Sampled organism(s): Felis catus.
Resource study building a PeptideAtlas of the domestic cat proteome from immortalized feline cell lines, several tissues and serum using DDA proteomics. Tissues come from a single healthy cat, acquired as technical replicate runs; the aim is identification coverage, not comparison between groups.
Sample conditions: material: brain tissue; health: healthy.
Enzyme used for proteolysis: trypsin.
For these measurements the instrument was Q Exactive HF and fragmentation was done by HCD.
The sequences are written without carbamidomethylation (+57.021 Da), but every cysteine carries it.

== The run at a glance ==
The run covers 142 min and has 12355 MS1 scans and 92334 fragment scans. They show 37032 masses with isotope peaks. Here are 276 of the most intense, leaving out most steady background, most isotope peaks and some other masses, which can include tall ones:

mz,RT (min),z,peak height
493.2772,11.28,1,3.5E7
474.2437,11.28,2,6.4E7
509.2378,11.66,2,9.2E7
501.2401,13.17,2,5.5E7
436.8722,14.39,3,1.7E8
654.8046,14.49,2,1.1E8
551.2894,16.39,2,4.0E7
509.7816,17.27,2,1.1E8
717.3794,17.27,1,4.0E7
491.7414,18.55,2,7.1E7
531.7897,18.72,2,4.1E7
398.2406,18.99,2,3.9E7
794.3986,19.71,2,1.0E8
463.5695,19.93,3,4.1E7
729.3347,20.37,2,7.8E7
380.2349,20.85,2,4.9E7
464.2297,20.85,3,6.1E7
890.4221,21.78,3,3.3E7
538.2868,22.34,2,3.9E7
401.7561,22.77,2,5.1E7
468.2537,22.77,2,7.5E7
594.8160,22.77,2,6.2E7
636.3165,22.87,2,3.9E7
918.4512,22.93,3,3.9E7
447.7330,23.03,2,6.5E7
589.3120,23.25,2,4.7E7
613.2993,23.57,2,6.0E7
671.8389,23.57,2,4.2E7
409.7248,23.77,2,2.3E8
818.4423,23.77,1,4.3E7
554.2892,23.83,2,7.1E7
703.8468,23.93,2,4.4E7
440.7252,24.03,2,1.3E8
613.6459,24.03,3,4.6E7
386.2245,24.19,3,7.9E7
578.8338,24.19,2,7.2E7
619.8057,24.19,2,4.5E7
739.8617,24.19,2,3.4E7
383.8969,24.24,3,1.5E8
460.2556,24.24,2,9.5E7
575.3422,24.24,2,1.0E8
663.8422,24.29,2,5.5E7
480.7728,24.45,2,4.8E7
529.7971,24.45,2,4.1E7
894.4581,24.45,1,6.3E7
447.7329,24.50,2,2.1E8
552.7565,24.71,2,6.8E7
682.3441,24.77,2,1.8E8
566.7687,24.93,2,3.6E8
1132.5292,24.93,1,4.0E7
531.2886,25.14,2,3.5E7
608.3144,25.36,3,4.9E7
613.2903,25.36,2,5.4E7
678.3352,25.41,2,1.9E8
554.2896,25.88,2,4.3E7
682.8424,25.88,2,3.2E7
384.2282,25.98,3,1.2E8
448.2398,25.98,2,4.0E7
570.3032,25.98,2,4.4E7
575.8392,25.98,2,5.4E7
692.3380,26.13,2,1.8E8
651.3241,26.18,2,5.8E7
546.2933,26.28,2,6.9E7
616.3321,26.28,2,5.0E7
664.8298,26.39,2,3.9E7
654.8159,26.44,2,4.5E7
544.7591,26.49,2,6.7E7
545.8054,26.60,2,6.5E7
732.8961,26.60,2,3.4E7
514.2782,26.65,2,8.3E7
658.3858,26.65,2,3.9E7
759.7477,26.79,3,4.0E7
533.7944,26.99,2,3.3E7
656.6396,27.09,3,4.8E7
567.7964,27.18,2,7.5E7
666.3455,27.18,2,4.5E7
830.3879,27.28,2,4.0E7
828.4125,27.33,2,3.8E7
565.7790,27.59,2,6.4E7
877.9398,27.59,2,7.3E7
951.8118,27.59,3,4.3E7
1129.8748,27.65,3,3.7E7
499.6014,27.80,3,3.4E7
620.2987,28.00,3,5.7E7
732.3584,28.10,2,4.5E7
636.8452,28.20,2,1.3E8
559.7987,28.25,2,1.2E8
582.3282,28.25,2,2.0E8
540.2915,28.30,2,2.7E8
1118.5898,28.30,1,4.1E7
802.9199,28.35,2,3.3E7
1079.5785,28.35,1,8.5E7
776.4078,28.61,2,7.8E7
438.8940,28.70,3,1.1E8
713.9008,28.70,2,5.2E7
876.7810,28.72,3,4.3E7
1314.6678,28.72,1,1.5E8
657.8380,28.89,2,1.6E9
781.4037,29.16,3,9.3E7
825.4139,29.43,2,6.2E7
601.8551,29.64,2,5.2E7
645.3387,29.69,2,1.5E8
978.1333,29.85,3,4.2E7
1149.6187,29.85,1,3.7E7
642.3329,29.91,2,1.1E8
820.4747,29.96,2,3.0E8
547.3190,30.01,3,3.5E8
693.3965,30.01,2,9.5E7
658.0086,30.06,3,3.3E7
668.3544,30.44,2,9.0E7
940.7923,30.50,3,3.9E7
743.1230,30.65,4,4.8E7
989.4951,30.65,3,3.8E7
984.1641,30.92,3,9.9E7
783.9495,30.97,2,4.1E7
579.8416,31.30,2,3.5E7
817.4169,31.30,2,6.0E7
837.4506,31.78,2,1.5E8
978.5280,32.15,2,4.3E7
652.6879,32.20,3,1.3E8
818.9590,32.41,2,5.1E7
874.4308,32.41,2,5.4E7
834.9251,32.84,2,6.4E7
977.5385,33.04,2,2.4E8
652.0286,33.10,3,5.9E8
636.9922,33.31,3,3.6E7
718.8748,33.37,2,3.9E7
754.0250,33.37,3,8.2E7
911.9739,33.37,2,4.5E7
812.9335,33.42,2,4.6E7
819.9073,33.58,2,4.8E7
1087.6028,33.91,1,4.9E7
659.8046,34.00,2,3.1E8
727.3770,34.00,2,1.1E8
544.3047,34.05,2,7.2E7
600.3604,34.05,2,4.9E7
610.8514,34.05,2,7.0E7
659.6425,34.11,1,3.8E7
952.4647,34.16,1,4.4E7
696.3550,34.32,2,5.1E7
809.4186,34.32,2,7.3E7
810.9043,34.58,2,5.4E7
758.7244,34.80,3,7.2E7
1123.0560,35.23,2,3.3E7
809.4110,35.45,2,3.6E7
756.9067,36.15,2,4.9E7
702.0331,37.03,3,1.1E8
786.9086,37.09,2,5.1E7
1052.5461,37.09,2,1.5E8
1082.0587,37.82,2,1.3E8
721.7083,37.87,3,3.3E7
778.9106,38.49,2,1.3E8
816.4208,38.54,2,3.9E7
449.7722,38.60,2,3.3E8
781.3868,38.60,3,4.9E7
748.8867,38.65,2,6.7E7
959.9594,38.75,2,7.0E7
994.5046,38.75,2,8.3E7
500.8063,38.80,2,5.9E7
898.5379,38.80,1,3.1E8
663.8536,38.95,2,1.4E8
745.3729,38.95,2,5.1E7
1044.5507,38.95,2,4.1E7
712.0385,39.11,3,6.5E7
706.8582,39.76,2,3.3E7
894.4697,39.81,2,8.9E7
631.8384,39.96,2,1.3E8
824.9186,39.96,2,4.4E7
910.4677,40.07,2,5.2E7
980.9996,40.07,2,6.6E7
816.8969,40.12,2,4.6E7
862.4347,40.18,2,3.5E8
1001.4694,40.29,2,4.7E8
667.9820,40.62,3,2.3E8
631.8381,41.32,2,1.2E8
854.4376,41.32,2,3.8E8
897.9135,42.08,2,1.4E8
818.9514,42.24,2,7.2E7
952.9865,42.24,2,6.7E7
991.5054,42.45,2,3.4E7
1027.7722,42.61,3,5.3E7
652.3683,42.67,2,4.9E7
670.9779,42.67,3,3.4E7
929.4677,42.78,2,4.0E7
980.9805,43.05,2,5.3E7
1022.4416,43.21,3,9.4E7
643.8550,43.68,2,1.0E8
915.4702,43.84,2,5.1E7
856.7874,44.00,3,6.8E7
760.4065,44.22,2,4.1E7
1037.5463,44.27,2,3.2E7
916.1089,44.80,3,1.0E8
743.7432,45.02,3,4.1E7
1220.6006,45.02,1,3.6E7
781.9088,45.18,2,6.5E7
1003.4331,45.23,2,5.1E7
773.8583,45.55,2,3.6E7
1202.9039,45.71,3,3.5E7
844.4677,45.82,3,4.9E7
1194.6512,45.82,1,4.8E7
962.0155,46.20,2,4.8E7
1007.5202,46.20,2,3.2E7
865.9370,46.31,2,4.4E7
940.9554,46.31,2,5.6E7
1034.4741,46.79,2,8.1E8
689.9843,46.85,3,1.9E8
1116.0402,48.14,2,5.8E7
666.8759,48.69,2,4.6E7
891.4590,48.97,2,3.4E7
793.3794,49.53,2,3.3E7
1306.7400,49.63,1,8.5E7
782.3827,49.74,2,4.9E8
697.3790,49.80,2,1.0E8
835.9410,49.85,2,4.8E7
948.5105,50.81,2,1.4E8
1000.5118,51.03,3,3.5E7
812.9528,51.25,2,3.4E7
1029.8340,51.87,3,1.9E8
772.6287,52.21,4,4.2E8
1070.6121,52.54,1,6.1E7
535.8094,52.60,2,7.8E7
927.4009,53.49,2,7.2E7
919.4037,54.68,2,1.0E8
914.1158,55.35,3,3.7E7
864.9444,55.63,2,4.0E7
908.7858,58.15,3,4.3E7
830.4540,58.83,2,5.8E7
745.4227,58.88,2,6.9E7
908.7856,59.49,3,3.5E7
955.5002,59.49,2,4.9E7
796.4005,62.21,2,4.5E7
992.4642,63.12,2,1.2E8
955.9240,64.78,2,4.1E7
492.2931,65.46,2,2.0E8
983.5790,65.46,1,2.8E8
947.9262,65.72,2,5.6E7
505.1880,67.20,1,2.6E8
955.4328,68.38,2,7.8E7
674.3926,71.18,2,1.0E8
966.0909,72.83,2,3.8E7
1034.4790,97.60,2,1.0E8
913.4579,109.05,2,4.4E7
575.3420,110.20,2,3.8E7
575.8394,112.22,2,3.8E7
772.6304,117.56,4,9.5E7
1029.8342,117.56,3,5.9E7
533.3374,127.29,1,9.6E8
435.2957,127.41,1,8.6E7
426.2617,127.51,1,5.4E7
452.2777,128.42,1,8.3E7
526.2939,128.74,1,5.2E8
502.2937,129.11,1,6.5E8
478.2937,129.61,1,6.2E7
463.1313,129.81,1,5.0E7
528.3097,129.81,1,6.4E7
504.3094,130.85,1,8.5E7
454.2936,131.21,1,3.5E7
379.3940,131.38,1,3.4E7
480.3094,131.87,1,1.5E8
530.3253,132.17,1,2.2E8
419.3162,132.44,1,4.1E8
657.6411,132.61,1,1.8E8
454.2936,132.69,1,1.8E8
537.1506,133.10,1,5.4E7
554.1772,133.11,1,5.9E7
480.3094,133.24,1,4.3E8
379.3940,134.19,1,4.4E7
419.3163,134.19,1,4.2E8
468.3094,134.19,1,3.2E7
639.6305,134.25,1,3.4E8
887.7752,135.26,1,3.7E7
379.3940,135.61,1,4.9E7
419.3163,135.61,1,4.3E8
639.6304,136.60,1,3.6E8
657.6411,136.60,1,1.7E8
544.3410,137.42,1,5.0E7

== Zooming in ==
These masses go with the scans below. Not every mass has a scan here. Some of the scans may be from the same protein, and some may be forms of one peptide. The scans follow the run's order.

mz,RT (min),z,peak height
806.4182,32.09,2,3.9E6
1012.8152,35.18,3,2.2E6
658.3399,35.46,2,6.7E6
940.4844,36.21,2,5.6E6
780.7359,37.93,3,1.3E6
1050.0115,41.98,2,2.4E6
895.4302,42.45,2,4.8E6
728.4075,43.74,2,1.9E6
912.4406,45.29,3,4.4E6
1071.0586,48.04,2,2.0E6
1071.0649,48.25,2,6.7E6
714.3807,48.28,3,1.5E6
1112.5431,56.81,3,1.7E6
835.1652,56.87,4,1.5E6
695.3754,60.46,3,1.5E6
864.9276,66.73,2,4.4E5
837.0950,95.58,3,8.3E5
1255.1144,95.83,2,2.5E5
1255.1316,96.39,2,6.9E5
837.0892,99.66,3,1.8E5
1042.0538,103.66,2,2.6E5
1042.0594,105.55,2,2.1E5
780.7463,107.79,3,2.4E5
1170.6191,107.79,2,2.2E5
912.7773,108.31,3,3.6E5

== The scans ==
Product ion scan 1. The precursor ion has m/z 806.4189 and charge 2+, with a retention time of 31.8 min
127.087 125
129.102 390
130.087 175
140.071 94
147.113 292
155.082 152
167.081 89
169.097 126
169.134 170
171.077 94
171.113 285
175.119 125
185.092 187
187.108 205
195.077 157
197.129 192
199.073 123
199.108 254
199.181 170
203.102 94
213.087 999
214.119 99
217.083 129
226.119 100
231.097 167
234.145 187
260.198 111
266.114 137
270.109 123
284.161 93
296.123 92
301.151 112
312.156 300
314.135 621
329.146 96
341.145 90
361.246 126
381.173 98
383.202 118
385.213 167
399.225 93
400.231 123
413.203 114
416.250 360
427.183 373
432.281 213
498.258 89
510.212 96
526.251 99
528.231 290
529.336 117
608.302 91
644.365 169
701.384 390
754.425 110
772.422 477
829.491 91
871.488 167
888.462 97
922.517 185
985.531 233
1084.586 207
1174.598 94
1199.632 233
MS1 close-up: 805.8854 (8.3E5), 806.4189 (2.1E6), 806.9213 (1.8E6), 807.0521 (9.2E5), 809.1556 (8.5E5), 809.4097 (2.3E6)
Candidates, best first: {"TPDVDVNVAGPDATLK": "99%"}
Source protein: AHNAK nucleoprotein (AHNAK, A0ABI8ARF9)
Annotation: 147.11 -> y1; 260.20 -> y2; 361.25 -> y3; 432.28 -> y4; 644.37 -> y6; 701.38 -> y7; 772.42 -> y8; 871.49 -> y9; 985.53 -> y10; 1199.63 -> y12; 199.11 -> b2; 314.14 -> b3; 413.20 -> b4; 528.23 -> b5; 129.10 -> y1-18; 130.09 -> y1-17; 296.12 -> b3-18; 171.11 -> a2; 226.12 -> internal AGP; 270.11 -> internal GPD; 312.16 -> internal PDV; 329.15 -> internal DVN; 341.15 -> internal AGPD; 427.18 -> internal PDVD; 498.26 -> internal PDATL; 526.25 -> internal PDVDV

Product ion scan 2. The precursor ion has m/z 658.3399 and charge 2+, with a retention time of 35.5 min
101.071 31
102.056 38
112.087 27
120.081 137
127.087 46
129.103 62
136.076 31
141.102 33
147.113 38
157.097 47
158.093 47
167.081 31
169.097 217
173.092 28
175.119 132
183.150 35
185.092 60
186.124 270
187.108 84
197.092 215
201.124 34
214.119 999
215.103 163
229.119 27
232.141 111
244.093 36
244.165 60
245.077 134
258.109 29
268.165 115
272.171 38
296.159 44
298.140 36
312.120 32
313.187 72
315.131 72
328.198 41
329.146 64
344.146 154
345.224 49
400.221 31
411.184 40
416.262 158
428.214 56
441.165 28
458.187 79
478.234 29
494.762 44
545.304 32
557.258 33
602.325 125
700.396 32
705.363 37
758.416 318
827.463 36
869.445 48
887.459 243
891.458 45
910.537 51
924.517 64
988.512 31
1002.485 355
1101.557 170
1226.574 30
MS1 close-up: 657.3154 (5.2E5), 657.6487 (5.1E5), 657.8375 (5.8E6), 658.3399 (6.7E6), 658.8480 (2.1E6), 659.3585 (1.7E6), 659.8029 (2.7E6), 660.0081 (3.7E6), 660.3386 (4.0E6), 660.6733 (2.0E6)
Candidates, best first: {"VDLPSVNLSM[Oxidation]PK": "90%"}
Source protein: AHNAK nucleoprotein (AHNAK, A0ABI8ARF9)
Annotation: 147.11 -> y1; 244.17 -> y2; 478.23 -> y4; 705.36 -> y6; 891.46 -> y8; 988.51 -> y9; 494.76 -> y9^2+; 215.10 -> b2; 129.10 -> y1-18; 827.46 -> y8-64; 924.52 -> y9-64; 197.09 -> b2-18; 187.11 -> a2
Probably mixed in: VNVDEVGGEALGR (2+), giving 175.12 -> y1; 214.12 -> b2; 232.14 -> y2; 313.19 -> b3; 345.22 -> y3; 416.26 -> y4; 428.21 -> b4; 545.30 -> y5; 557.26 -> b5; 602.33 -> y6; 758.42 -> y8; 887.46 -> y9; 1002.49 -> y10; 1101.56 -> y11

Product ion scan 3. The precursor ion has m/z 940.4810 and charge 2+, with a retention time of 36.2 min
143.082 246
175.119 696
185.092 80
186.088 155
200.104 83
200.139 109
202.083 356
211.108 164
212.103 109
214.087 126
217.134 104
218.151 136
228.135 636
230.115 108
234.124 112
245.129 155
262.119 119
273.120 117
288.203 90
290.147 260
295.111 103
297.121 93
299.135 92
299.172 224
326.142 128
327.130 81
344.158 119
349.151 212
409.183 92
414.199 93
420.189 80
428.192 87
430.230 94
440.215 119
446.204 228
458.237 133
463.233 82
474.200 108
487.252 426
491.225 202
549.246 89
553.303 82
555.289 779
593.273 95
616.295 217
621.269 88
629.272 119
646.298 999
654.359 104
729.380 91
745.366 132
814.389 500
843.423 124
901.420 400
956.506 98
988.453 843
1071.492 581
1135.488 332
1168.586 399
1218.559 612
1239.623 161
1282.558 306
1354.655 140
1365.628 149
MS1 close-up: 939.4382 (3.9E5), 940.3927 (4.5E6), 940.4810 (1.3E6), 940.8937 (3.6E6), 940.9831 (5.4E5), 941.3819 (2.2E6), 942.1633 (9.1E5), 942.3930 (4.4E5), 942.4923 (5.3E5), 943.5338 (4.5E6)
Candidates, best first: {"VQANLDAPDINIEGPDAK": "99%"}
Source protein: AHNAK nucleoprotein (AHNAK, A0ABI8ARF9)
Annotation: 218.15 -> y2; 430.23 -> y4; 487.25 -> y5; 616.30 -> y6; 729.38 -> y7; 843.42 -> y8; 956.51 -> y9; 1168.59 -> y11; 1239.62 -> y12; 1354.66 -> y13; 228.14 -> b2; 299.17 -> b3; 211.11 -> b2-17; 200.14 -> a2; 414.20 -> internal ANLD; 440.22 -> internal PDIN; 553.30 -> internal PDINI

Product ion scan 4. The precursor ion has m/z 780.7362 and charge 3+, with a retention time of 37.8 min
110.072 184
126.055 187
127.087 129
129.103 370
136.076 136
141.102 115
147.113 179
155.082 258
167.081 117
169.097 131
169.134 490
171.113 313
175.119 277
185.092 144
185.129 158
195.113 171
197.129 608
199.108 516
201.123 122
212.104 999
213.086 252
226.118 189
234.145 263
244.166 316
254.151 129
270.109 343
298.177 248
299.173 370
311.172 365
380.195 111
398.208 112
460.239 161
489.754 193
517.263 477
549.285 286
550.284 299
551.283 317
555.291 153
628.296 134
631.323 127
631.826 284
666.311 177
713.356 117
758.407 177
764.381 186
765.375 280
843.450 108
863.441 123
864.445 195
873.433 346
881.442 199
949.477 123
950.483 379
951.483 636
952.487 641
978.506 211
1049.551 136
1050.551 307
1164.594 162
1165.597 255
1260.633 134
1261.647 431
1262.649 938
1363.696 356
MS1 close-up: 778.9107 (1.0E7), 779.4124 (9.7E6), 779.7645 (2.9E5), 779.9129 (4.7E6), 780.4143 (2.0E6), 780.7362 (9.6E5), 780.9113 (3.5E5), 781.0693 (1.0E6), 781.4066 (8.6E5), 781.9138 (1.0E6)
Candidates, best first: {"LKGDVSSVGLEGPDIDLQGPESK": "90%"}
Source protein: AHNAK nucleoprotein (AHNAK, A0ABI8ARF9)
Annotation: 147.11 -> y1; 234.15 -> y2; 460.24 -> y4; 517.26 -> y5; 758.41 -> y7; 873.43 -> y8; 843.45 -> b9; 129.10 -> y1-18; 628.30 -> y6-17; 141.10 -> b3-18^2+; 199.11 -> b4-17^2+

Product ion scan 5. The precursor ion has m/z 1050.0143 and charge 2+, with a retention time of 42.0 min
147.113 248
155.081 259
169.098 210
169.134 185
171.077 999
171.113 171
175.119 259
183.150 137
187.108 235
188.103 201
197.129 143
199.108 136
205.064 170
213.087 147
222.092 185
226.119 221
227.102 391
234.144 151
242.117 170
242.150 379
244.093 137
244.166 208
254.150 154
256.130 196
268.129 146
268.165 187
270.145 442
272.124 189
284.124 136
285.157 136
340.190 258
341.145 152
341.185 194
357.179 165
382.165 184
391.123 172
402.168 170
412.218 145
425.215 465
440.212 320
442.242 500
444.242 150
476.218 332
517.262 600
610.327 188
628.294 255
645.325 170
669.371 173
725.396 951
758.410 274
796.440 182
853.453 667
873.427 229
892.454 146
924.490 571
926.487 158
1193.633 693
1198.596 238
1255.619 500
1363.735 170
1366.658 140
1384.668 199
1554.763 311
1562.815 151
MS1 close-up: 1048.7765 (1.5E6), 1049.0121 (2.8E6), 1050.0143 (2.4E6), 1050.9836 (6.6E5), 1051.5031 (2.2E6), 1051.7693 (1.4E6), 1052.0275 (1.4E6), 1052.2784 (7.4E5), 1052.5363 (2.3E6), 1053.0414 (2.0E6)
Against scan 4, this peptide measures about 241.17 Da lighter. Shared peaks include that scan's y1, y2, y5, y7 and y8.
Candidates, best first: {"GDVSSVGLEGPDIDLQGPESK": "99%"}
Source protein: AHNAK nucleoprotein (AHNAK, A0ABI8ARF9)
Annotation: 147.11 -> y1; 234.14 -> y2; 517.26 -> y5; 645.33 -> y6; 758.41 -> y7; 873.43 -> y8; 1198.60 -> y11; 1255.62 -> y12; 1384.67 -> y13; 1554.76 -> y15; 272.12 -> b3; 628.29 -> y6-17; 1366.66 -> y13-18; 341.15 -> b4-18; 284.12 -> internal EGP; 357.18 -> internal DLQ

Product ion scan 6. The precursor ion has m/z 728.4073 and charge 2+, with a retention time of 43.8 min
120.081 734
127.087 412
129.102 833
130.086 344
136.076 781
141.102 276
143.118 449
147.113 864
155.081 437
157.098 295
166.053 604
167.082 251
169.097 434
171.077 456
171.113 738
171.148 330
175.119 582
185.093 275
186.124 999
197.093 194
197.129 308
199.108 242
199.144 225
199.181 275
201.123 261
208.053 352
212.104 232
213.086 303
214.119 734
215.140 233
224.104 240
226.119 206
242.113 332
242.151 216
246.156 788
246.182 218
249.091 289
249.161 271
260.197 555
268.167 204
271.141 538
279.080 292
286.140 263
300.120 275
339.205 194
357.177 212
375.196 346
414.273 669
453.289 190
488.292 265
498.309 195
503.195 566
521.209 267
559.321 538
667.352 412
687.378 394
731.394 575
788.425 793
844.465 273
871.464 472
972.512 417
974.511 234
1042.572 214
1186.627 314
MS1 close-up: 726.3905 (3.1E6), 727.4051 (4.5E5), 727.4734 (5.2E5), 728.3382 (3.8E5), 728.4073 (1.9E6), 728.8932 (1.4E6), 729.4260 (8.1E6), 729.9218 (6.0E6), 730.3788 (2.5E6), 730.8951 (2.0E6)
Candidates, best first: {"IGVSGPTLGGELDLK": "99%"}
Source protein: AHNAK nucleoprotein (AHNAK, A0ABI8ARF9)
Annotation: 147.11 -> y1; 260.20 -> y2; 731.39 -> y7; 844.47 -> y8; 1042.57 -> y10; 1186.63 -> y12; 171.11 -> b2; 129.10 -> y1-18; 130.09 -> y1-17; 339.21 -> b4-18; 143.12 -> a2

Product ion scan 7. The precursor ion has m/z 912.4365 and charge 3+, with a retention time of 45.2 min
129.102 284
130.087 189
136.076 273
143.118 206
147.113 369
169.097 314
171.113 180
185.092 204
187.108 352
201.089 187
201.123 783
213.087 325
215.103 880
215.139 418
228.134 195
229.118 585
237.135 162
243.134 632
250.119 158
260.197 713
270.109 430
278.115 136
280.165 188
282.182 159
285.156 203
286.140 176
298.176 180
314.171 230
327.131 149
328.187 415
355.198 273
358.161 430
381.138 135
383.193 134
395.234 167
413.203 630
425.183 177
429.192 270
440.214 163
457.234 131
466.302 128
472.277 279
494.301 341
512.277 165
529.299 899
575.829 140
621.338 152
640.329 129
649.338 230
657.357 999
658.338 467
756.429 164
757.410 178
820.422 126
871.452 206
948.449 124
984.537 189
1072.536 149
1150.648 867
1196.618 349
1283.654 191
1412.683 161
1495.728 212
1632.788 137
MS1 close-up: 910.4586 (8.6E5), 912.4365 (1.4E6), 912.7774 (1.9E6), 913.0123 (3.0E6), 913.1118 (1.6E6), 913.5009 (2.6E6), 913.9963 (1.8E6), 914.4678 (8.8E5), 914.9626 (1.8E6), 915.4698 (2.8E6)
Candidates, best first: {"VDLEAPSLDVHM[Oxidation]ESPDINVEGPDIK": "99%"}
Source protein: AHNAK nucleoprotein (AHNAK, A0ABI8ARF9)
Annotation: 147.11 -> y1; 260.20 -> y2; 472.28 -> y4; 529.30 -> y5; 658.34 -> y6; 757.41 -> y7; 871.45 -> y8; 984.54 -> y9; 1196.62 -> y11; 1283.65 -> y12; 1412.68 -> y13; 215.10 -> b2; 328.19 -> b3; 457.23 -> b4; 129.10 -> y1-18; 130.09 -> y1-17; 512.28 -> y5-17; 640.33 -> y6-18; 1495.73 -> y14-64; 1632.79 -> y15-64; 187.11 -> a2; 270.11 -> internal GPD; 280.17 -> internal PSL-18; 286.14 -> internal VEG; 298.18 -> internal PSL; 314.17 -> internal LEA; 358.16 -> internal DLE; 383.19 -> internal VEGP; 413.20 -> internal PSLD; 440.21 -> internal PDIN

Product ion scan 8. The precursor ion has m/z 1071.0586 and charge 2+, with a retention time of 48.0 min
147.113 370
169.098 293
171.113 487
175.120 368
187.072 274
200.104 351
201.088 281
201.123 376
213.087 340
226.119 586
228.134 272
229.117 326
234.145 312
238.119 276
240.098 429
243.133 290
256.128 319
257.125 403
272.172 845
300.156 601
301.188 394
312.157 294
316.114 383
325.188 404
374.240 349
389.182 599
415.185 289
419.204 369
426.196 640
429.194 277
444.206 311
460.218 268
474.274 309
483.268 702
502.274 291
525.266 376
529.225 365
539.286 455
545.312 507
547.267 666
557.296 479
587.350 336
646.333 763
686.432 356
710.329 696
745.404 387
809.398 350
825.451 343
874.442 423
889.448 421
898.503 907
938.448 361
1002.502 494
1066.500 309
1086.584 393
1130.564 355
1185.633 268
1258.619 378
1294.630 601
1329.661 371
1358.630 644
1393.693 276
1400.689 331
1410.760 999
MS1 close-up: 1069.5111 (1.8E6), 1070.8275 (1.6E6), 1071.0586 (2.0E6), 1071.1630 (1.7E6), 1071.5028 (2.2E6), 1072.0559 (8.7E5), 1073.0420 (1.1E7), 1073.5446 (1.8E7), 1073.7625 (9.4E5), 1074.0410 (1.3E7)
Candidates, best first: {"APSFGISAPQVSTPDVNVNLK": "99%"}
Source protein: AHNAK nucleoprotein (AHNAK, A0ABI8ARF9)
Annotation: 147.11 -> y1; 374.24 -> y3; 587.35 -> y5; 686.43 -> y6; 898.50 -> y8; 1086.58 -> y10; 1185.63 -> y11; 1410.76 -> y13; 169.10 -> b2; 256.13 -> b3; 460.22 -> b5; 238.12 -> b3-18; 228.13 -> a3
Probably mixed in: VAEDLESEGLM[Oxidation]AEEVQAAQQQEVYGAM[Oxidation]PR (3+), giving 171.11 -> b2; 175.12 -> y1; 272.17 -> y2; 300.16 -> b3; 415.19 -> b4; 419.20 -> y3; 547.27 -> y5; 710.33 -> y6; 809.40 -> y7; 938.45 -> y8; 1066.50 -> y9

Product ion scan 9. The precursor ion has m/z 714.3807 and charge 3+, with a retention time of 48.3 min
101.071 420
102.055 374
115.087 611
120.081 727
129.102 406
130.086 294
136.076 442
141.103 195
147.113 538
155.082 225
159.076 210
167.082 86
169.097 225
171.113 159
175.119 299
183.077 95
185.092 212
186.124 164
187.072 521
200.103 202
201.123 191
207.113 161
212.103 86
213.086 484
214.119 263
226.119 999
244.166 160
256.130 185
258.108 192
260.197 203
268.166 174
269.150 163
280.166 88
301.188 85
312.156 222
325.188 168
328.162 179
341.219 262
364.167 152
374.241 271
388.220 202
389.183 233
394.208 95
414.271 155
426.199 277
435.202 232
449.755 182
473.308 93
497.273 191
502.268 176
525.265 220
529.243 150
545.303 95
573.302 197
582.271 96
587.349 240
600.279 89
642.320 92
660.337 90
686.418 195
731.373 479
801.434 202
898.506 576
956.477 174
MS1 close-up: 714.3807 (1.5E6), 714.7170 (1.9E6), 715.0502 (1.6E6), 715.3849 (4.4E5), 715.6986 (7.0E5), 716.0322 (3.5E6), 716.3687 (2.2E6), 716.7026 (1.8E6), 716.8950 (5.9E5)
Same neutral mass as scan 8, at another charge and at about the same time. Shared peaks include scan 8's b2, b3, y1, y3, y5, y6 and y8.
Candidates, best first: {"APSFGISAPQVSTPDVNVNLK": "99%"}
Source protein: AHNAK nucleoprotein (AHNAK, A0ABI8ARF9)
Annotation: 147.11 -> y1; 260.20 -> y2; 374.24 -> y3; 473.31 -> y4; 587.35 -> y5; 686.42 -> y6; 898.51 -> y8; 449.76 -> y8^2+; 169.10 -> b2; 256.13 -> b3; 573.30 -> b6; 660.34 -> b7; 731.37 -> b8; 956.48 -> b10; 129.10 -> y1-18; 130.09 -> y1-17; 642.32 -> b7-18; 141.10 -> a2; 312.16 -> internal PDV; 325.19 -> internal PQV; 328.16 -> internal NVN; 389.18 -> internal PSFG; 426.20 -> internal PDVN; 502.27 -> internal PSFGI; 525.27 -> internal PDVNV; 101.07 -> imm Q; 120.08 -> imm F

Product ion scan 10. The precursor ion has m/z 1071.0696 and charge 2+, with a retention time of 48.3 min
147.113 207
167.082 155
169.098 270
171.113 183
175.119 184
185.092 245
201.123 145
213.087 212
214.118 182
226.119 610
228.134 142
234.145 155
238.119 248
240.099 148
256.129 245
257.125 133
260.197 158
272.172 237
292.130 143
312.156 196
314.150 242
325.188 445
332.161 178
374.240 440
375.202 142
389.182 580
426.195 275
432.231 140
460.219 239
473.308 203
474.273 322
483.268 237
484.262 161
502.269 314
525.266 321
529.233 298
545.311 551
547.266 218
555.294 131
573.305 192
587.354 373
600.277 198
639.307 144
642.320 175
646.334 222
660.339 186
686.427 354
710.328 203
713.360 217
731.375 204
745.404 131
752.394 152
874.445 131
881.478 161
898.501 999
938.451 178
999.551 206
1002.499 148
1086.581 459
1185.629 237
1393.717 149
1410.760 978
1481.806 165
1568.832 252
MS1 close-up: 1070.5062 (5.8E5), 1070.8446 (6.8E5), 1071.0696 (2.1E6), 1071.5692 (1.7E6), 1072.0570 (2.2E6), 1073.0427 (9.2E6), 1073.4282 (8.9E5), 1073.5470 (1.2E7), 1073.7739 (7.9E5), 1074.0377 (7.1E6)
The same neutral mass as scan 9, at another charge and at about the same time. Shared peaks include scan 9's b8, y1, y2, y3, y4, y5, y6 and y8.
Candidates, best first: {"APSFGISAPQVSTPDVNVNLK": "99%"}
Source protein: AHNAK nucleoprotein (AHNAK, A0ABI8ARF9)
Annotation: 147.11 -> y1; 260.20 -> y2; 374.24 -> y3; 473.31 -> y4; 587.35 -> y5; 686.43 -> y6; 898.50 -> y8; 999.55 -> y9; 1086.58 -> y10; 1410.76 -> y13; 1481.81 -> y14; 1568.83 -> y15; 169.10 -> b2; 256.13 -> b3; 460.22 -> b5; 573.31 -> b6; 660.34 -> b7; 731.38 -> b8; 881.48 -> y8-17; 1393.72 -> y13-17; 238.12 -> b3-18; 555.29 -> b6-18; 642.32 -> b7-18; 713.36 -> b8-18; 228.13 -> a3; 545.31 -> a6; 167.08 -> internal PS-18; 171.11 -> internal GI; 185.09 -> internal PS; 201.12 -> internal IS; 213.09 -> internal PD; 214.12 -> internal VN; 226.12 -> internal PQ; 292.13 -> internal SFG; 312.16 -> internal PDV; 314.15 -> internal PSF-18; 325.19 -> internal PQV; 332.16 -> internal PSF; 389.18 -> internal PSFG; 502.27 -> internal PSFGI; 525.27 -> internal PDVNV; 639.31 -> internal PDVNVN

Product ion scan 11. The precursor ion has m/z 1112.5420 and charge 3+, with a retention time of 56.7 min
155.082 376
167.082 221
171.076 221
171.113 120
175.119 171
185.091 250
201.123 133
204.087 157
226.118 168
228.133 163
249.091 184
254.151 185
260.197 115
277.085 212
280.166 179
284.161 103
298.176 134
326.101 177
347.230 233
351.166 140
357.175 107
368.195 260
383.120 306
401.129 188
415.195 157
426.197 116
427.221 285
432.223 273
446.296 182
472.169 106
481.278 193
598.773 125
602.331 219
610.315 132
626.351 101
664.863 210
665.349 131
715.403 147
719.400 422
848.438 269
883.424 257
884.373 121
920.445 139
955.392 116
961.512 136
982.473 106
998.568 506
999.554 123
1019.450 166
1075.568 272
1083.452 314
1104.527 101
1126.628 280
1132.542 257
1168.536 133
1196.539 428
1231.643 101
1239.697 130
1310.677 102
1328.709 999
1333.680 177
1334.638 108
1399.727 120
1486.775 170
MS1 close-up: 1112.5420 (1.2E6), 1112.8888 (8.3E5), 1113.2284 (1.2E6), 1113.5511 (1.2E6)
Candidates, best first: {"M[Oxidation]EGGGAEVHAQLPSLEGGLSAPGVNLEGTDVSLK": "90%"}
Source protein: AHNAK nucleoprotein (AHNAK, A0ABI8ARF9)
Annotation: 260.20 -> y2; 347.23 -> y3; 446.30 -> y4; 719.40 -> y7; 848.44 -> y8; 961.51 -> y9; 1075.57 -> y10; 1231.64 -> y12; 1328.71 -> y13; 664.86 -> y13^2+; 1399.73 -> y14; 1486.78 -> y15; 277.09 -> b2; 884.37 -> b9; 955.39 -> b10; 1083.45 -> b11; 1196.54 -> b12; 598.77 -> b12^2+; 1310.68 -> y13-18; 1019.45 -> b11-64; 1132.54 -> b12-64; 249.09 -> a2; 1168.54 -> a12; 226.12 -> internal APG; 228.13 -> internal GGL; 254.15 -> internal PGV; 280.17 -> internal LPS-18; 298.18 -> internal LPS; 357.18 -> internal NLE; 368.20 -> internal PGVN; 427.22 -> internal PSLE; 481.28 -> internal PGVNL

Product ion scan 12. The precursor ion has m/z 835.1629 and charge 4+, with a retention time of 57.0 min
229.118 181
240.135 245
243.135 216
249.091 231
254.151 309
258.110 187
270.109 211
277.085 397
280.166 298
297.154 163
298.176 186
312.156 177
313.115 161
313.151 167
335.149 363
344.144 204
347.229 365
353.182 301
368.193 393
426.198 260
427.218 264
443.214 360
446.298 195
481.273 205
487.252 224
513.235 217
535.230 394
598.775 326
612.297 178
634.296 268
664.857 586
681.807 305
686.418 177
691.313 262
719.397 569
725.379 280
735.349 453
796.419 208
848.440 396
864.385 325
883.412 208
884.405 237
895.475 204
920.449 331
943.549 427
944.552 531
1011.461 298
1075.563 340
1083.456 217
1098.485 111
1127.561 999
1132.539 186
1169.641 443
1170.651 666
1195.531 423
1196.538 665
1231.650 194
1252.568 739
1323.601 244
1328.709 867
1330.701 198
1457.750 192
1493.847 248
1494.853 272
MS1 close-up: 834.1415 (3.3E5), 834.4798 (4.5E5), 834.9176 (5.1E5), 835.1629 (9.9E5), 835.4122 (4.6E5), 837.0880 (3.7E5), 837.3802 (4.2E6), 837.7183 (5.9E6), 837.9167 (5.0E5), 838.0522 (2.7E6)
Candidates, best first: {"M[Oxidation]EGGGAEVHAQLPSLEGGLSAPGVNLEGTDVSLK at M+2": "90%"}
Source protein: AHNAK nucleoprotein (AHNAK, A0ABI8ARF9)
Annotation: 347.23 -> y3; 446.30 -> y4; 719.40 -> y7; 848.44 -> y8; 1075.56 -> y10; 1231.65 -> y12; 1328.71 -> y13; 664.86 -> y13^2+; 277.09 -> b2; 1083.46 -> b11; 1196.54 -> b12; 598.78 -> b12^2+; 270.11 -> b3-64; 1132.54 -> b12-64; 681.81 -> b14-18^2+; 249.09 -> a2; 254.15 -> internal PGV; 258.11 -> internal GAE; 280.17 -> internal LPS-18; 298.18 -> internal LPS; 313.15 -> internal SAPG; 368.19 -> internal PGVN; 427.22 -> internal PSLE

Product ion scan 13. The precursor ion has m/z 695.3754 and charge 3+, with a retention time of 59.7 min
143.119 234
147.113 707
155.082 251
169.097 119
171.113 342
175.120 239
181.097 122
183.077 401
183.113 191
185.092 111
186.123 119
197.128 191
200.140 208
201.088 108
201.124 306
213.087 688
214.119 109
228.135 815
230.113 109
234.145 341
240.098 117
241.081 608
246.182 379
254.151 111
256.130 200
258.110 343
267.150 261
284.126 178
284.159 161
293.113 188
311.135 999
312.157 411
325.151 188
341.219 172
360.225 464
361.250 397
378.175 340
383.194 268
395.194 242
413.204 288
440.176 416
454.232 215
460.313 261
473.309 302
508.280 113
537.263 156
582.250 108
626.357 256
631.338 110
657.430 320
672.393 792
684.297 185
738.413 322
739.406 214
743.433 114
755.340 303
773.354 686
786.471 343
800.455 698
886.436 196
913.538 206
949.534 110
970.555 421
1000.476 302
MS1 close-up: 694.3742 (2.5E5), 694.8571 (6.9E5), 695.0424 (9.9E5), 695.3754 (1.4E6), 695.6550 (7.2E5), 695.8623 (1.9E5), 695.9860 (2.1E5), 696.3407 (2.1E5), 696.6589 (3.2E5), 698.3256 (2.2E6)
Candidates, best first: {"MP[Oxidation]GIDATALNLGLGAPDVTLK at M+1": "85%", "M[Oxidation]PGIDATALNLGLGAPDVTLK at M+1": "15%"}
These differ only in where the modification sits.
Source protein: AHNAK nucleoprotein (AHNAK, A0ABI8ARF9)
Annotation for the leading candidate: 147.11 -> y1; 361.25 -> y3; 460.31 -> y4; 672.39 -> y6; 743.43 -> y7; 800.46 -> y8; 913.54 -> y9; 970.56 -> y10; 773.35 -> b8; 886.44 -> b9; 1000.48 -> b10; 684.30 -> b7-18; 755.34 -> b8-18; 228.14 -> internal GLG; 284.13 -> internal APD; 284.16 -> internal P[Oxidation]GI; 312.16 -> internal PDV; 341.22 -> internal LNL; 383.19 -> internal APDV; 413.20 -> internal PDVT

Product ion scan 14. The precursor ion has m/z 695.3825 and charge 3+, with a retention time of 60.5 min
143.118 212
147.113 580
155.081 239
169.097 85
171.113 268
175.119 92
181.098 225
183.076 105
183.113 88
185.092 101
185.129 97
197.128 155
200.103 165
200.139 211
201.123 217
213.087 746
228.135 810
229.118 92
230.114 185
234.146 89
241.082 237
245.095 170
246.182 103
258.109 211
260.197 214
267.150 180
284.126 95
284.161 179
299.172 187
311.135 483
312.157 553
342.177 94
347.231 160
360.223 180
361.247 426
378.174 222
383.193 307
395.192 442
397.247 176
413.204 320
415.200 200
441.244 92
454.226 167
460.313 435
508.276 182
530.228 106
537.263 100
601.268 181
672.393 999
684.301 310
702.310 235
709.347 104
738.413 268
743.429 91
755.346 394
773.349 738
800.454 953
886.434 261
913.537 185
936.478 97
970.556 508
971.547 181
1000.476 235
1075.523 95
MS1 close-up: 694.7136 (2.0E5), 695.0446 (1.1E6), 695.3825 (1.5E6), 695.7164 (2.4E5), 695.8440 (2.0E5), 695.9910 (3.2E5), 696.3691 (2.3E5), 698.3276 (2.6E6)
Candidates, best first: {"MP[Oxidation]GIDATALNLGLGAPDVTLK at M+1": "65%", "M[Oxidation]PGIDATALNLGLGAPDVTLK at M+1": "30%"}
These differ only in where the modification sits.
Source protein: AHNAK nucleoprotein (AHNAK, A0ABI8ARF9)
Annotation for the leading candidate: 147.11 -> y1; 260.20 -> y2; 361.25 -> y3; 460.31 -> y4; 672.39 -> y6; 743.43 -> y7; 800.45 -> y8; 913.54 -> y9; 970.56 -> y10; 245.10 -> b2; 415.20 -> b4; 530.23 -> b5; 601.27 -> b6; 702.31 -> b7; 773.35 -> b8; 886.43 -> b9; 1000.48 -> b10; 684.30 -> b7-18; 755.35 -> b8-18; 143.12 -> internal GI-28; 169.10 -> internal AP; 171.11 -> internal GI; 183.11 -> internal VT-18; 185.09 -> internal PD-28; 185.13 -> internal AL; 200.14 -> internal LN-28; 201.12 -> internal VT; 213.09 -> internal PD; 228.14 -> internal LN; 229.12 -> internal ID; 284.13 -> internal APD; 284.16 -> internal P[Oxidation]GI; 299.17 -> internal ALN; 312.16 -> internal PDV; 383.19 -> internal APDV; 413.20 -> internal PDVT

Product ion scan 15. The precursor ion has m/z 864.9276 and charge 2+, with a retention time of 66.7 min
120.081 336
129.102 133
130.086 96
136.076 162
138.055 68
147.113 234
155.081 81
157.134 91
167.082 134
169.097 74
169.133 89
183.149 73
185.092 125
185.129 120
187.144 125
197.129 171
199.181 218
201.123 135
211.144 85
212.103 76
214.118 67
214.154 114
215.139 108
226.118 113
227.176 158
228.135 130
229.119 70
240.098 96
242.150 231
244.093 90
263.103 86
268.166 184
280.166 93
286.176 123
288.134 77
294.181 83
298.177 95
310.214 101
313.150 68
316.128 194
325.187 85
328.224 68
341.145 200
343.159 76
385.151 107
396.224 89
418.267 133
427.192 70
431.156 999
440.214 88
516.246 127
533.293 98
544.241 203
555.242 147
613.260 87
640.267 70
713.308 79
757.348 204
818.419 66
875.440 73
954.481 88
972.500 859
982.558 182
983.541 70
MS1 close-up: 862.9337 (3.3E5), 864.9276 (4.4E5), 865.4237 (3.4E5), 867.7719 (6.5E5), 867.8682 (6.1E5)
Candidates, best first: {"[Gln->pyro-Glu]-QGFDLNVPGGEVDASLK": "99%"}
Source protein: AHNAK nucleoprotein (AHNAK, A0ABI8ARF9)
Annotation: 147.11 -> y1; 418.27 -> y4; 533.29 -> y5; 818.42 -> y8; 875.44 -> y9; 972.50 -> y10; 316.13 -> b3; 431.16 -> b4; 544.24 -> b5; 757.35 -> b7; 129.10 -> y1-18; 130.09 -> y1-17; 954.48 -> y10-18; 640.27 -> b6-18; 288.13 -> a3; 516.25 -> a5; 155.08 -> internal PG; 169.13 -> internal VP-28; 197.13 -> internal VP; 201.12 -> internal SL; 212.10 -> internal PGG; 214.12 -> internal NV; 228.14 -> internal LN; 229.12 -> internal DL; 244.09 -> internal GGE; 263.10 -> internal FD; 341.15 -> internal PGGE; 343.16 -> internal DLN; 440.21 -> internal PGGEV; 555.24 -> internal PGGEVD; 120.08 -> imm F

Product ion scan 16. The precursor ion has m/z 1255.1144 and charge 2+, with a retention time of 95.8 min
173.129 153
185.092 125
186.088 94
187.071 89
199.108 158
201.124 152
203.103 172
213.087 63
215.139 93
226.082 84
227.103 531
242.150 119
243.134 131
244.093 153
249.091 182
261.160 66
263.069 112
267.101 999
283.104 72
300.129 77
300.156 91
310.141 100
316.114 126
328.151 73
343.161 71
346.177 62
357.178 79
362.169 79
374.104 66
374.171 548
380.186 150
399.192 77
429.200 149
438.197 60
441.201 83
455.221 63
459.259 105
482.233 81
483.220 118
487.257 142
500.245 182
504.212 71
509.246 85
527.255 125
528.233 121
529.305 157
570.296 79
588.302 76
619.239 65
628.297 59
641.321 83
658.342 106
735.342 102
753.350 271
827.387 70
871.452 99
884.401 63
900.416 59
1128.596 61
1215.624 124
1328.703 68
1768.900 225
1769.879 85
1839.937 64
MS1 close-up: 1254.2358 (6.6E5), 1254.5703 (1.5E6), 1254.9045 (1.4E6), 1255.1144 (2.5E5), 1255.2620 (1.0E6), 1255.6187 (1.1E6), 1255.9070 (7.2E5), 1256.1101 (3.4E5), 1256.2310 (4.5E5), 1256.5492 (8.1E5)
Candidates, best first: {"IEGEIQAPDLDISSGINVEGPDIK": "90%"}
Source protein: AHNAK nucleoprotein (AHNAK, A0ABI8ARF9)
Annotation: 529.31 -> y5; 658.34 -> y6; 871.45 -> y8; 1128.60 -> y11; 1215.62 -> y12; 1328.70 -> y13; 1768.90 -> y17; 1839.94 -> y18; 243.13 -> b2; 300.16 -> b3; 429.20 -> b4; 641.32 -> y6-17; 215.14 -> a2

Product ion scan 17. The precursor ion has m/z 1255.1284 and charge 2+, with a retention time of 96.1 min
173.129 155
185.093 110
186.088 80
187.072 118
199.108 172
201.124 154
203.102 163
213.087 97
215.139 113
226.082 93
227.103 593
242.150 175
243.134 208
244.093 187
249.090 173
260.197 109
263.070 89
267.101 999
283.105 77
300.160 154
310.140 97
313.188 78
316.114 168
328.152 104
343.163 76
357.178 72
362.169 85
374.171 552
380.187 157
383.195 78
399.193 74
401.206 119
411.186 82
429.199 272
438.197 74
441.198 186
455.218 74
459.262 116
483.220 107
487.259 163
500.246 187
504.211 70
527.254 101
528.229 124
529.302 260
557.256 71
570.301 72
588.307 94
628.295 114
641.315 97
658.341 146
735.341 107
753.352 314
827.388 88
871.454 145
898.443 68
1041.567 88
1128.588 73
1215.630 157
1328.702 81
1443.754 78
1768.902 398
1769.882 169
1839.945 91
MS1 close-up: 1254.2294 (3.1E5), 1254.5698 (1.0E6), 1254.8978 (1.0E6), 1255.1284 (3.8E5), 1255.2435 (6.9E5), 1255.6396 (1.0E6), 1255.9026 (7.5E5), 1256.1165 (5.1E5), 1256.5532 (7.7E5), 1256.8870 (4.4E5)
The same precursor as scan 16 and at about the same time. Recurring here: scan 16's y5, y6, y8, y11, y12, y13, y17 and y18.
Candidates, best first: {"IEGEIQAPDLDISSGINVEGPDIK": "99%"}
Source protein: AHNAK nucleoprotein (AHNAK, A0ABI8ARF9)
Annotation: 260.20 -> y2; 529.30 -> y5; 658.34 -> y6; 871.45 -> y8; 1041.57 -> y10; 1128.59 -> y11; 1215.63 -> y12; 1328.70 -> y13; 1443.75 -> y14; 1768.90 -> y17; 1839.95 -> y18; 243.13 -> b2; 300.16 -> b3; 429.20 -> b4; 641.32 -> y6-17; 411.19 -> b4-18; 215.14 -> a2; 401.21 -> a4; 313.19 -> internal IQA; 316.11 -> internal EGE; 343.16 -> internal NVE; 383.20 -> internal VEGP; 441.20 -> internal PDLD

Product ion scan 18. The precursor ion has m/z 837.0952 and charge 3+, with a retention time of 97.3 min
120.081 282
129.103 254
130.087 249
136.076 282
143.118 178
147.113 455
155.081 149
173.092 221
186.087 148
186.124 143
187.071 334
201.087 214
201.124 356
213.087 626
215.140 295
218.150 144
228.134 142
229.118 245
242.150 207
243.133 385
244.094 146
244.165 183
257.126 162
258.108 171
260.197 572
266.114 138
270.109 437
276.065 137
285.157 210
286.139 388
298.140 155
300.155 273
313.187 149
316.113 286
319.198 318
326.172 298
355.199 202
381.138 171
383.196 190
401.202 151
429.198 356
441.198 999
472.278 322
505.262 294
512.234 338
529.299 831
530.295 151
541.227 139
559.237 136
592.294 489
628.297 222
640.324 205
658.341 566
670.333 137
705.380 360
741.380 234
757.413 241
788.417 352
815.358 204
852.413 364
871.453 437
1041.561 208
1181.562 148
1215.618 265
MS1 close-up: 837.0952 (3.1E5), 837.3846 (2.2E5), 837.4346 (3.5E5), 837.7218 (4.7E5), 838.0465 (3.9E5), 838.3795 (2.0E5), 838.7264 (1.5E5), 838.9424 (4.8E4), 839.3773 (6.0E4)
Same neutral mass as scan 17, at another charge. Shared peaks include that scan's b3, b4, y2, y5, y6, y8, y10 and y12.
Candidates, best first: {"IEGEIQAPDLDISSGINVEGPDIK": "99%"}
Source protein: AHNAK nucleoprotein (AHNAK, A0ABI8ARF9)
Annotation: 147.11 -> y1; 260.20 -> y2; 472.28 -> y4; 529.30 -> y5; 658.34 -> y6; 757.41 -> y7; 871.45 -> y8; 1041.56 -> y10; 1215.62 -> y12; 243.13 -> b2; 300.16 -> b3; 429.20 -> b4; 670.33 -> b6; 741.38 -> b7; 1181.56 -> b11; 129.10 -> y1-18; 130.09 -> y1-17; 640.32 -> y6-18; 215.14 -> a2; 401.20 -> a4; 270.11 -> internal GPD; 285.16 -> internal GIN; 286.14 -> internal VEG; 313.19 -> internal IQA; 316.11 -> internal EGE; 326.17 -> internal PDL; 383.20 -> internal VEGP; 441.20 -> internal PDLD
Probably mixed in: AEGSDVANAVLDGADCIM[Oxidation]LSGETAK (3+), giving 201.09 -> b2; 218.15 -> y2; 258.11 -> b3; 319.20 -> y3; 505.26 -> y5; 559.24 -> b6; 592.29 -> y6; 705.38 -> y7; 815.36 -> b9; 852.41 -> y8

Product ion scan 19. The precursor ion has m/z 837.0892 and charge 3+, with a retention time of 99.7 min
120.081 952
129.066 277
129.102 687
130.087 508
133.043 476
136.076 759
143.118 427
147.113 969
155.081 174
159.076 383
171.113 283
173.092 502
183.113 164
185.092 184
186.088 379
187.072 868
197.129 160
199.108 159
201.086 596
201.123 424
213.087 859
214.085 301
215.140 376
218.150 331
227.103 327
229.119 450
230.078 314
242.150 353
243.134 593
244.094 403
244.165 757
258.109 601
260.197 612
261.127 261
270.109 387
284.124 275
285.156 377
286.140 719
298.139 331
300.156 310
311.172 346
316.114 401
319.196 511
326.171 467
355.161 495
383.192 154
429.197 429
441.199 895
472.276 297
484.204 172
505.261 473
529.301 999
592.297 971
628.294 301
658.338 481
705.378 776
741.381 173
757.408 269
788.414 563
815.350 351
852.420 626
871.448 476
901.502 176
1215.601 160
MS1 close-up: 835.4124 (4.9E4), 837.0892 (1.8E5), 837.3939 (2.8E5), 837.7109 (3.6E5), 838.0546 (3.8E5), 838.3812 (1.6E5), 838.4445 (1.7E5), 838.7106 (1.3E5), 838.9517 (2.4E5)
Same neutral mass as scan 17, in a different charge state, but 4 min later. Recurring here: scan 17's b2, b3, b4, y2, y5, y6 and y8.
Candidates, best first: {"IEGEIQAPDLDISSGINVEGPDIK": "99%"}
Source protein: AHNAK nucleoprotein (AHNAK, A0ABI8ARF9)
Annotation: 147.11 -> y1; 260.20 -> y2; 472.28 -> y4; 529.30 -> y5; 658.34 -> y6; 757.41 -> y7; 871.45 -> y8; 243.13 -> b2; 300.16 -> b3; 429.20 -> b4; 741.38 -> b7; 129.10 -> y1-18; 130.09 -> y1-17; 215.14 -> a2; 270.11 -> internal GPD; 284.12 -> internal APD; 285.16 -> internal GIN; 286.14 -> internal VEG; 316.11 -> internal EGE; 326.17 -> internal PDL; 383.19 -> internal VEGP; 441.20 -> internal PDLD
Probably mixed in: AEGSDVANAVLDGADCIM[Oxidation]LSGETAK (3+), giving 201.09 -> b2; 218.15 -> y2; 258.11 -> b3; 319.20 -> y3; 505.26 -> y5; 592.30 -> y6; 705.38 -> y7; 815.35 -> b9

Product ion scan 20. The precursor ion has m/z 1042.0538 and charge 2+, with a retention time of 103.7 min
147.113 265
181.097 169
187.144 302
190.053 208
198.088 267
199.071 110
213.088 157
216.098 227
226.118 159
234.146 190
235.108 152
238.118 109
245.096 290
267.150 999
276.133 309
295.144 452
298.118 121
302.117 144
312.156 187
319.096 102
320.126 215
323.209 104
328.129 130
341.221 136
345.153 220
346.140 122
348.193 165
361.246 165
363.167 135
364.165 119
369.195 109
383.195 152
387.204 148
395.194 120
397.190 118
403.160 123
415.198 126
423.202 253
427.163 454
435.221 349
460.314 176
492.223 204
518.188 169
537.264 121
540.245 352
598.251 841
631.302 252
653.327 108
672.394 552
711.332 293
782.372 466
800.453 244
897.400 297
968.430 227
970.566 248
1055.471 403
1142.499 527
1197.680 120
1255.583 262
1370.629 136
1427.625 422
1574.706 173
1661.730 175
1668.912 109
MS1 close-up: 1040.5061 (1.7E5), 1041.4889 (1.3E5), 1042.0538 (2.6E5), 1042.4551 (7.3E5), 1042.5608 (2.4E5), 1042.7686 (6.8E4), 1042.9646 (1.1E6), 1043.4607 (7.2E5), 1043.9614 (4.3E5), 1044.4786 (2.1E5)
Candidates, best first: {"M[Oxidation]PGIDATALNLGLGAPDVTLK": "98%"}
Source protein: AHNAK nucleoprotein (AHNAK, A0ABI8ARF9)
Annotation: 147.11 -> y1; 361.25 -> y3; 460.31 -> y4; 672.39 -> y6; 800.45 -> y8; 970.57 -> y10; 1197.68 -> y12; 1668.91 -> y17; 245.10 -> b2; 302.12 -> b3; 415.20 -> b4; 181.10 -> b2-64; 238.12 -> b3-64; 397.19 -> b4-18; 537.26 -> b6-64; 387.20 -> a4

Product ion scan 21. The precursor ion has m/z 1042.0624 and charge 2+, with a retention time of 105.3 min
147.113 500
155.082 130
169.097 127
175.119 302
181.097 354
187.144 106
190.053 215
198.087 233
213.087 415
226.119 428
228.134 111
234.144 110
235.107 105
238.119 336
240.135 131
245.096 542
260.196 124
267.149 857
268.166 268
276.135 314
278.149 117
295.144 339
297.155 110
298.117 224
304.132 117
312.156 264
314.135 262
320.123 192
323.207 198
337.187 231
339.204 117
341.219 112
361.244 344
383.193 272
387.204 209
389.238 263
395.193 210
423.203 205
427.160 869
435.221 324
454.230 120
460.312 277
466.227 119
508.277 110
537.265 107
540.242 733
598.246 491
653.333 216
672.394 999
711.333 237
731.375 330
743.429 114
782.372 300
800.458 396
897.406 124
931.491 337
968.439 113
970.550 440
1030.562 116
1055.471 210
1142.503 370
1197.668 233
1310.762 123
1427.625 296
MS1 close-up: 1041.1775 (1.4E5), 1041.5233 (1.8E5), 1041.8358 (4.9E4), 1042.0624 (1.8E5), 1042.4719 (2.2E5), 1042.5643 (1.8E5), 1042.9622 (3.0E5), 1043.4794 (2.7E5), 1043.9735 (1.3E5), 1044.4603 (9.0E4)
Same precursor as scan 20, but 2 min later. Shared peaks include that scan's b2, y1, y3, y4, y6, y8, y10 and y12.
Candidates, best first: {"M[Oxidation]PGIDATALNLGLGAPDVTLK": "98%"}
Source protein: AHNAK nucleoprotein (AHNAK, A0ABI8ARF9)
Annotation: 147.11 -> y1; 260.20 -> y2; 361.24 -> y3; 460.31 -> y4; 672.39 -> y6; 743.43 -> y7; 800.46 -> y8; 970.55 -> y10; 1197.67 -> y12; 1310.76 -> y13; 245.10 -> b2; 181.10 -> b2-64; 238.12 -> b3-64; 466.23 -> b5-64; 537.27 -> b6-64; 226.12 -> internal GAP; 228.13 -> internal GLG; 268.17 -> internal PGI; 312.16 -> internal PDV; 339.20 -> internal LGAP; 341.22 -> internal LNL; 383.19 -> internal PGID; 454.23 -> internal PGIDA

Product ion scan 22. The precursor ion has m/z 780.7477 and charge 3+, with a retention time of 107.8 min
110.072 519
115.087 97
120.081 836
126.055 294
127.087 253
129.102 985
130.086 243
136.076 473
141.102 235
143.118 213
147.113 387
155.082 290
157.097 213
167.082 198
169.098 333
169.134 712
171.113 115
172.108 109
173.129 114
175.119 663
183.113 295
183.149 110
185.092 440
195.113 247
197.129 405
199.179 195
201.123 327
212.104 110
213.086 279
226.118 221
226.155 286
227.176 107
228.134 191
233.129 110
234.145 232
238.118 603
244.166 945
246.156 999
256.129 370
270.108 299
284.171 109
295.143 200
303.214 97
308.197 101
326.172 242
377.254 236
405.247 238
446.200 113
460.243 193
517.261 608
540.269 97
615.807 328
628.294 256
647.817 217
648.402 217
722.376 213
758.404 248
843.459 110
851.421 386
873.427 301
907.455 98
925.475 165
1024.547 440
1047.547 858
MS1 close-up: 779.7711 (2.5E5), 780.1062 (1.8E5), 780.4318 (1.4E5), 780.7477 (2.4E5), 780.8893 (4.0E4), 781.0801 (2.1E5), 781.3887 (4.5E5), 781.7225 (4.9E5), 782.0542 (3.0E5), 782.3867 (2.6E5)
Same precursor as scan 4, but 70 min later. Shared peaks include that scan's b9, y1, y2, y4, y5, y7 and y8.
Candidates, best first: {"LKGDVSSVGLEGPDIDLQGPESK": "90%"}
Source protein: AHNAK nucleoprotein (AHNAK, A0ABI8ARF9)
Annotation: 147.11 -> y1; 234.15 -> y2; 460.24 -> y4; 517.26 -> y5; 758.40 -> y7; 873.43 -> y8; 843.46 -> b9; 129.10 -> y1-18; 130.09 -> y1-17; 628.29 -> y6-17; 141.10 -> b3-18^2+

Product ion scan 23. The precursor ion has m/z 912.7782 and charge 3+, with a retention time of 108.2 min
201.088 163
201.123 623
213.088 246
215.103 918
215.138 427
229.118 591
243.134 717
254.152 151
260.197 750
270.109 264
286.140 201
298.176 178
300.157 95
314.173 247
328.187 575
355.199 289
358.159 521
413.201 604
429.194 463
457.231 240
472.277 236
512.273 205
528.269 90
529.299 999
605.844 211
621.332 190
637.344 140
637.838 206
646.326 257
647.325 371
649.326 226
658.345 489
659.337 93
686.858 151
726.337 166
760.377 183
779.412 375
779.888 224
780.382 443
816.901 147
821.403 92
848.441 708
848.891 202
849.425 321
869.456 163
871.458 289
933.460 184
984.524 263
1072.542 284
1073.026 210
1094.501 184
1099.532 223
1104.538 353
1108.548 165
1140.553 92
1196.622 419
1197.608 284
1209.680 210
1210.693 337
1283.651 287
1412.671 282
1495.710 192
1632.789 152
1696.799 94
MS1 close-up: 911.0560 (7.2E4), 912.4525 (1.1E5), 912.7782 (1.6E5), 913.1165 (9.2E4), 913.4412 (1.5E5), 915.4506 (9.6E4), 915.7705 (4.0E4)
Candidates, best first: {"VDLEAPSLDVHM[Oxidation]ESPDINVEGPDIK at M+1": "98%"}
Source protein: AHNAK nucleoprotein (AHNAK, A0ABI8ARF9)
Annotation: 260.20 -> y2; 472.28 -> y4; 529.30 -> y5; 658.35 -> y6; 871.46 -> y8; 984.52 -> y9; 1196.62 -> y11; 1283.65 -> y12; 1412.67 -> y13; 780.38 -> y14^2+; 1696.80 -> y15; 848.89 -> y15^2+; 1104.54 -> y20^2+; 215.10 -> b2; 328.19 -> b3; 457.23 -> b4; 528.27 -> b5; 512.27 -> y5-17; 1632.79 -> y15-64; 816.90 -> y15-64^2+; 270.11 -> internal GPD; 286.14 -> internal VEG; 298.18 -> internal PSL; 314.17 -> internal LEA; 358.16 -> internal DLE; 413.20 -> internal PSLD

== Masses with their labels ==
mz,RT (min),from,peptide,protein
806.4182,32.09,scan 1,TPDVDVNVAGPDATLK,AHNAK
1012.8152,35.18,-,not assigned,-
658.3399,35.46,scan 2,VDLPSVNLSM[Oxidation]PK,AHNAK
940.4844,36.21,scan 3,VQANLDAPDINIEGPDAK,AHNAK
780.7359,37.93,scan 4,LKGDVSSVGLEGPDIDLQGPESK,AHNAK
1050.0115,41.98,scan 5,GDVSSVGLEGPDIDLQGPESK,AHNAK
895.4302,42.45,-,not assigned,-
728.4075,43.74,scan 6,IGVSGPTLGGELDLK,AHNAK
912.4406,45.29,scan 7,VDLEAPSLDVHM[Oxidation]ESPDINVEGPDIK,AHNAK
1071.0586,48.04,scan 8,APSFGISAPQVSTPDVNVNLK,AHNAK
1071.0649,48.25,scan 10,APSFGISAPQVSTPDVNVNLK,AHNAK
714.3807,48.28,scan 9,APSFGISAPQVSTPDVNVNLK,AHNAK
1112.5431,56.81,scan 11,M[Oxidation]EGGGAEVHAQLPSLEGGLSAPGVNLEGTDVSLK,AHNAK
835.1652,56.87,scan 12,M[Oxidation]EGGGAEVHAQLPSLEGGLSAPGVNLEGTDVSLK at M+2,AHNAK
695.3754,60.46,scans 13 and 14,MP[Oxidation]GIDATALNLGLGAPDVTLK at M+1 (site uncertain),AHNAK
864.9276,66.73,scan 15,[Gln->pyro-Glu]-QGFDLNVPGGEVDASLK,AHNAK
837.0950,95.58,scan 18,IEGEIQAPDLDISSGINVEGPDIK,AHNAK
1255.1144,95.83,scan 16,IEGEIQAPDLDISSGINVEGPDIK,AHNAK
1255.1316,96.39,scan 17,IEGEIQAPDLDISSGINVEGPDIK,AHNAK
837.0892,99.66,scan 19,IEGEIQAPDLDISSGINVEGPDIK,AHNAK
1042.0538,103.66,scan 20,M[Oxidation]PGIDATALNLGLGAPDVTLK,AHNAK
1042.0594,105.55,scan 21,M[Oxidation]PGIDATALNLGLGAPDVTLK,AHNAK
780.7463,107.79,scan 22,LKGDVSSVGLEGPDIDLQGPESK,AHNAK
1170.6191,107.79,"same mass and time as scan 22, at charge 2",LKGDVSSVGLEGPDIDLQGPESK,AHNAK
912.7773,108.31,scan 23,VDLEAPSLDVHM[Oxidation]ESPDINVEGPDIK at M+1,AHNAK

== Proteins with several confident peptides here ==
- Scans 1, 2, 3, 4, 5, 6, 7, 8, 9, 10, 11, 12, 13, 14, 15, 16, 17, 18, 19, 20, 21, 22 and 23: 12 peptides of AHNAK nucleoprotein (AHNAK, A0ABI8ARF9). These scans cover residues 4840-4854, 4858-4882, 4951-4983, 5024-5047, 5074-5091, 5094-5114, 5118-5140, 5158-5191, 5195-5206 and 5257-5277 of its 5784 residues.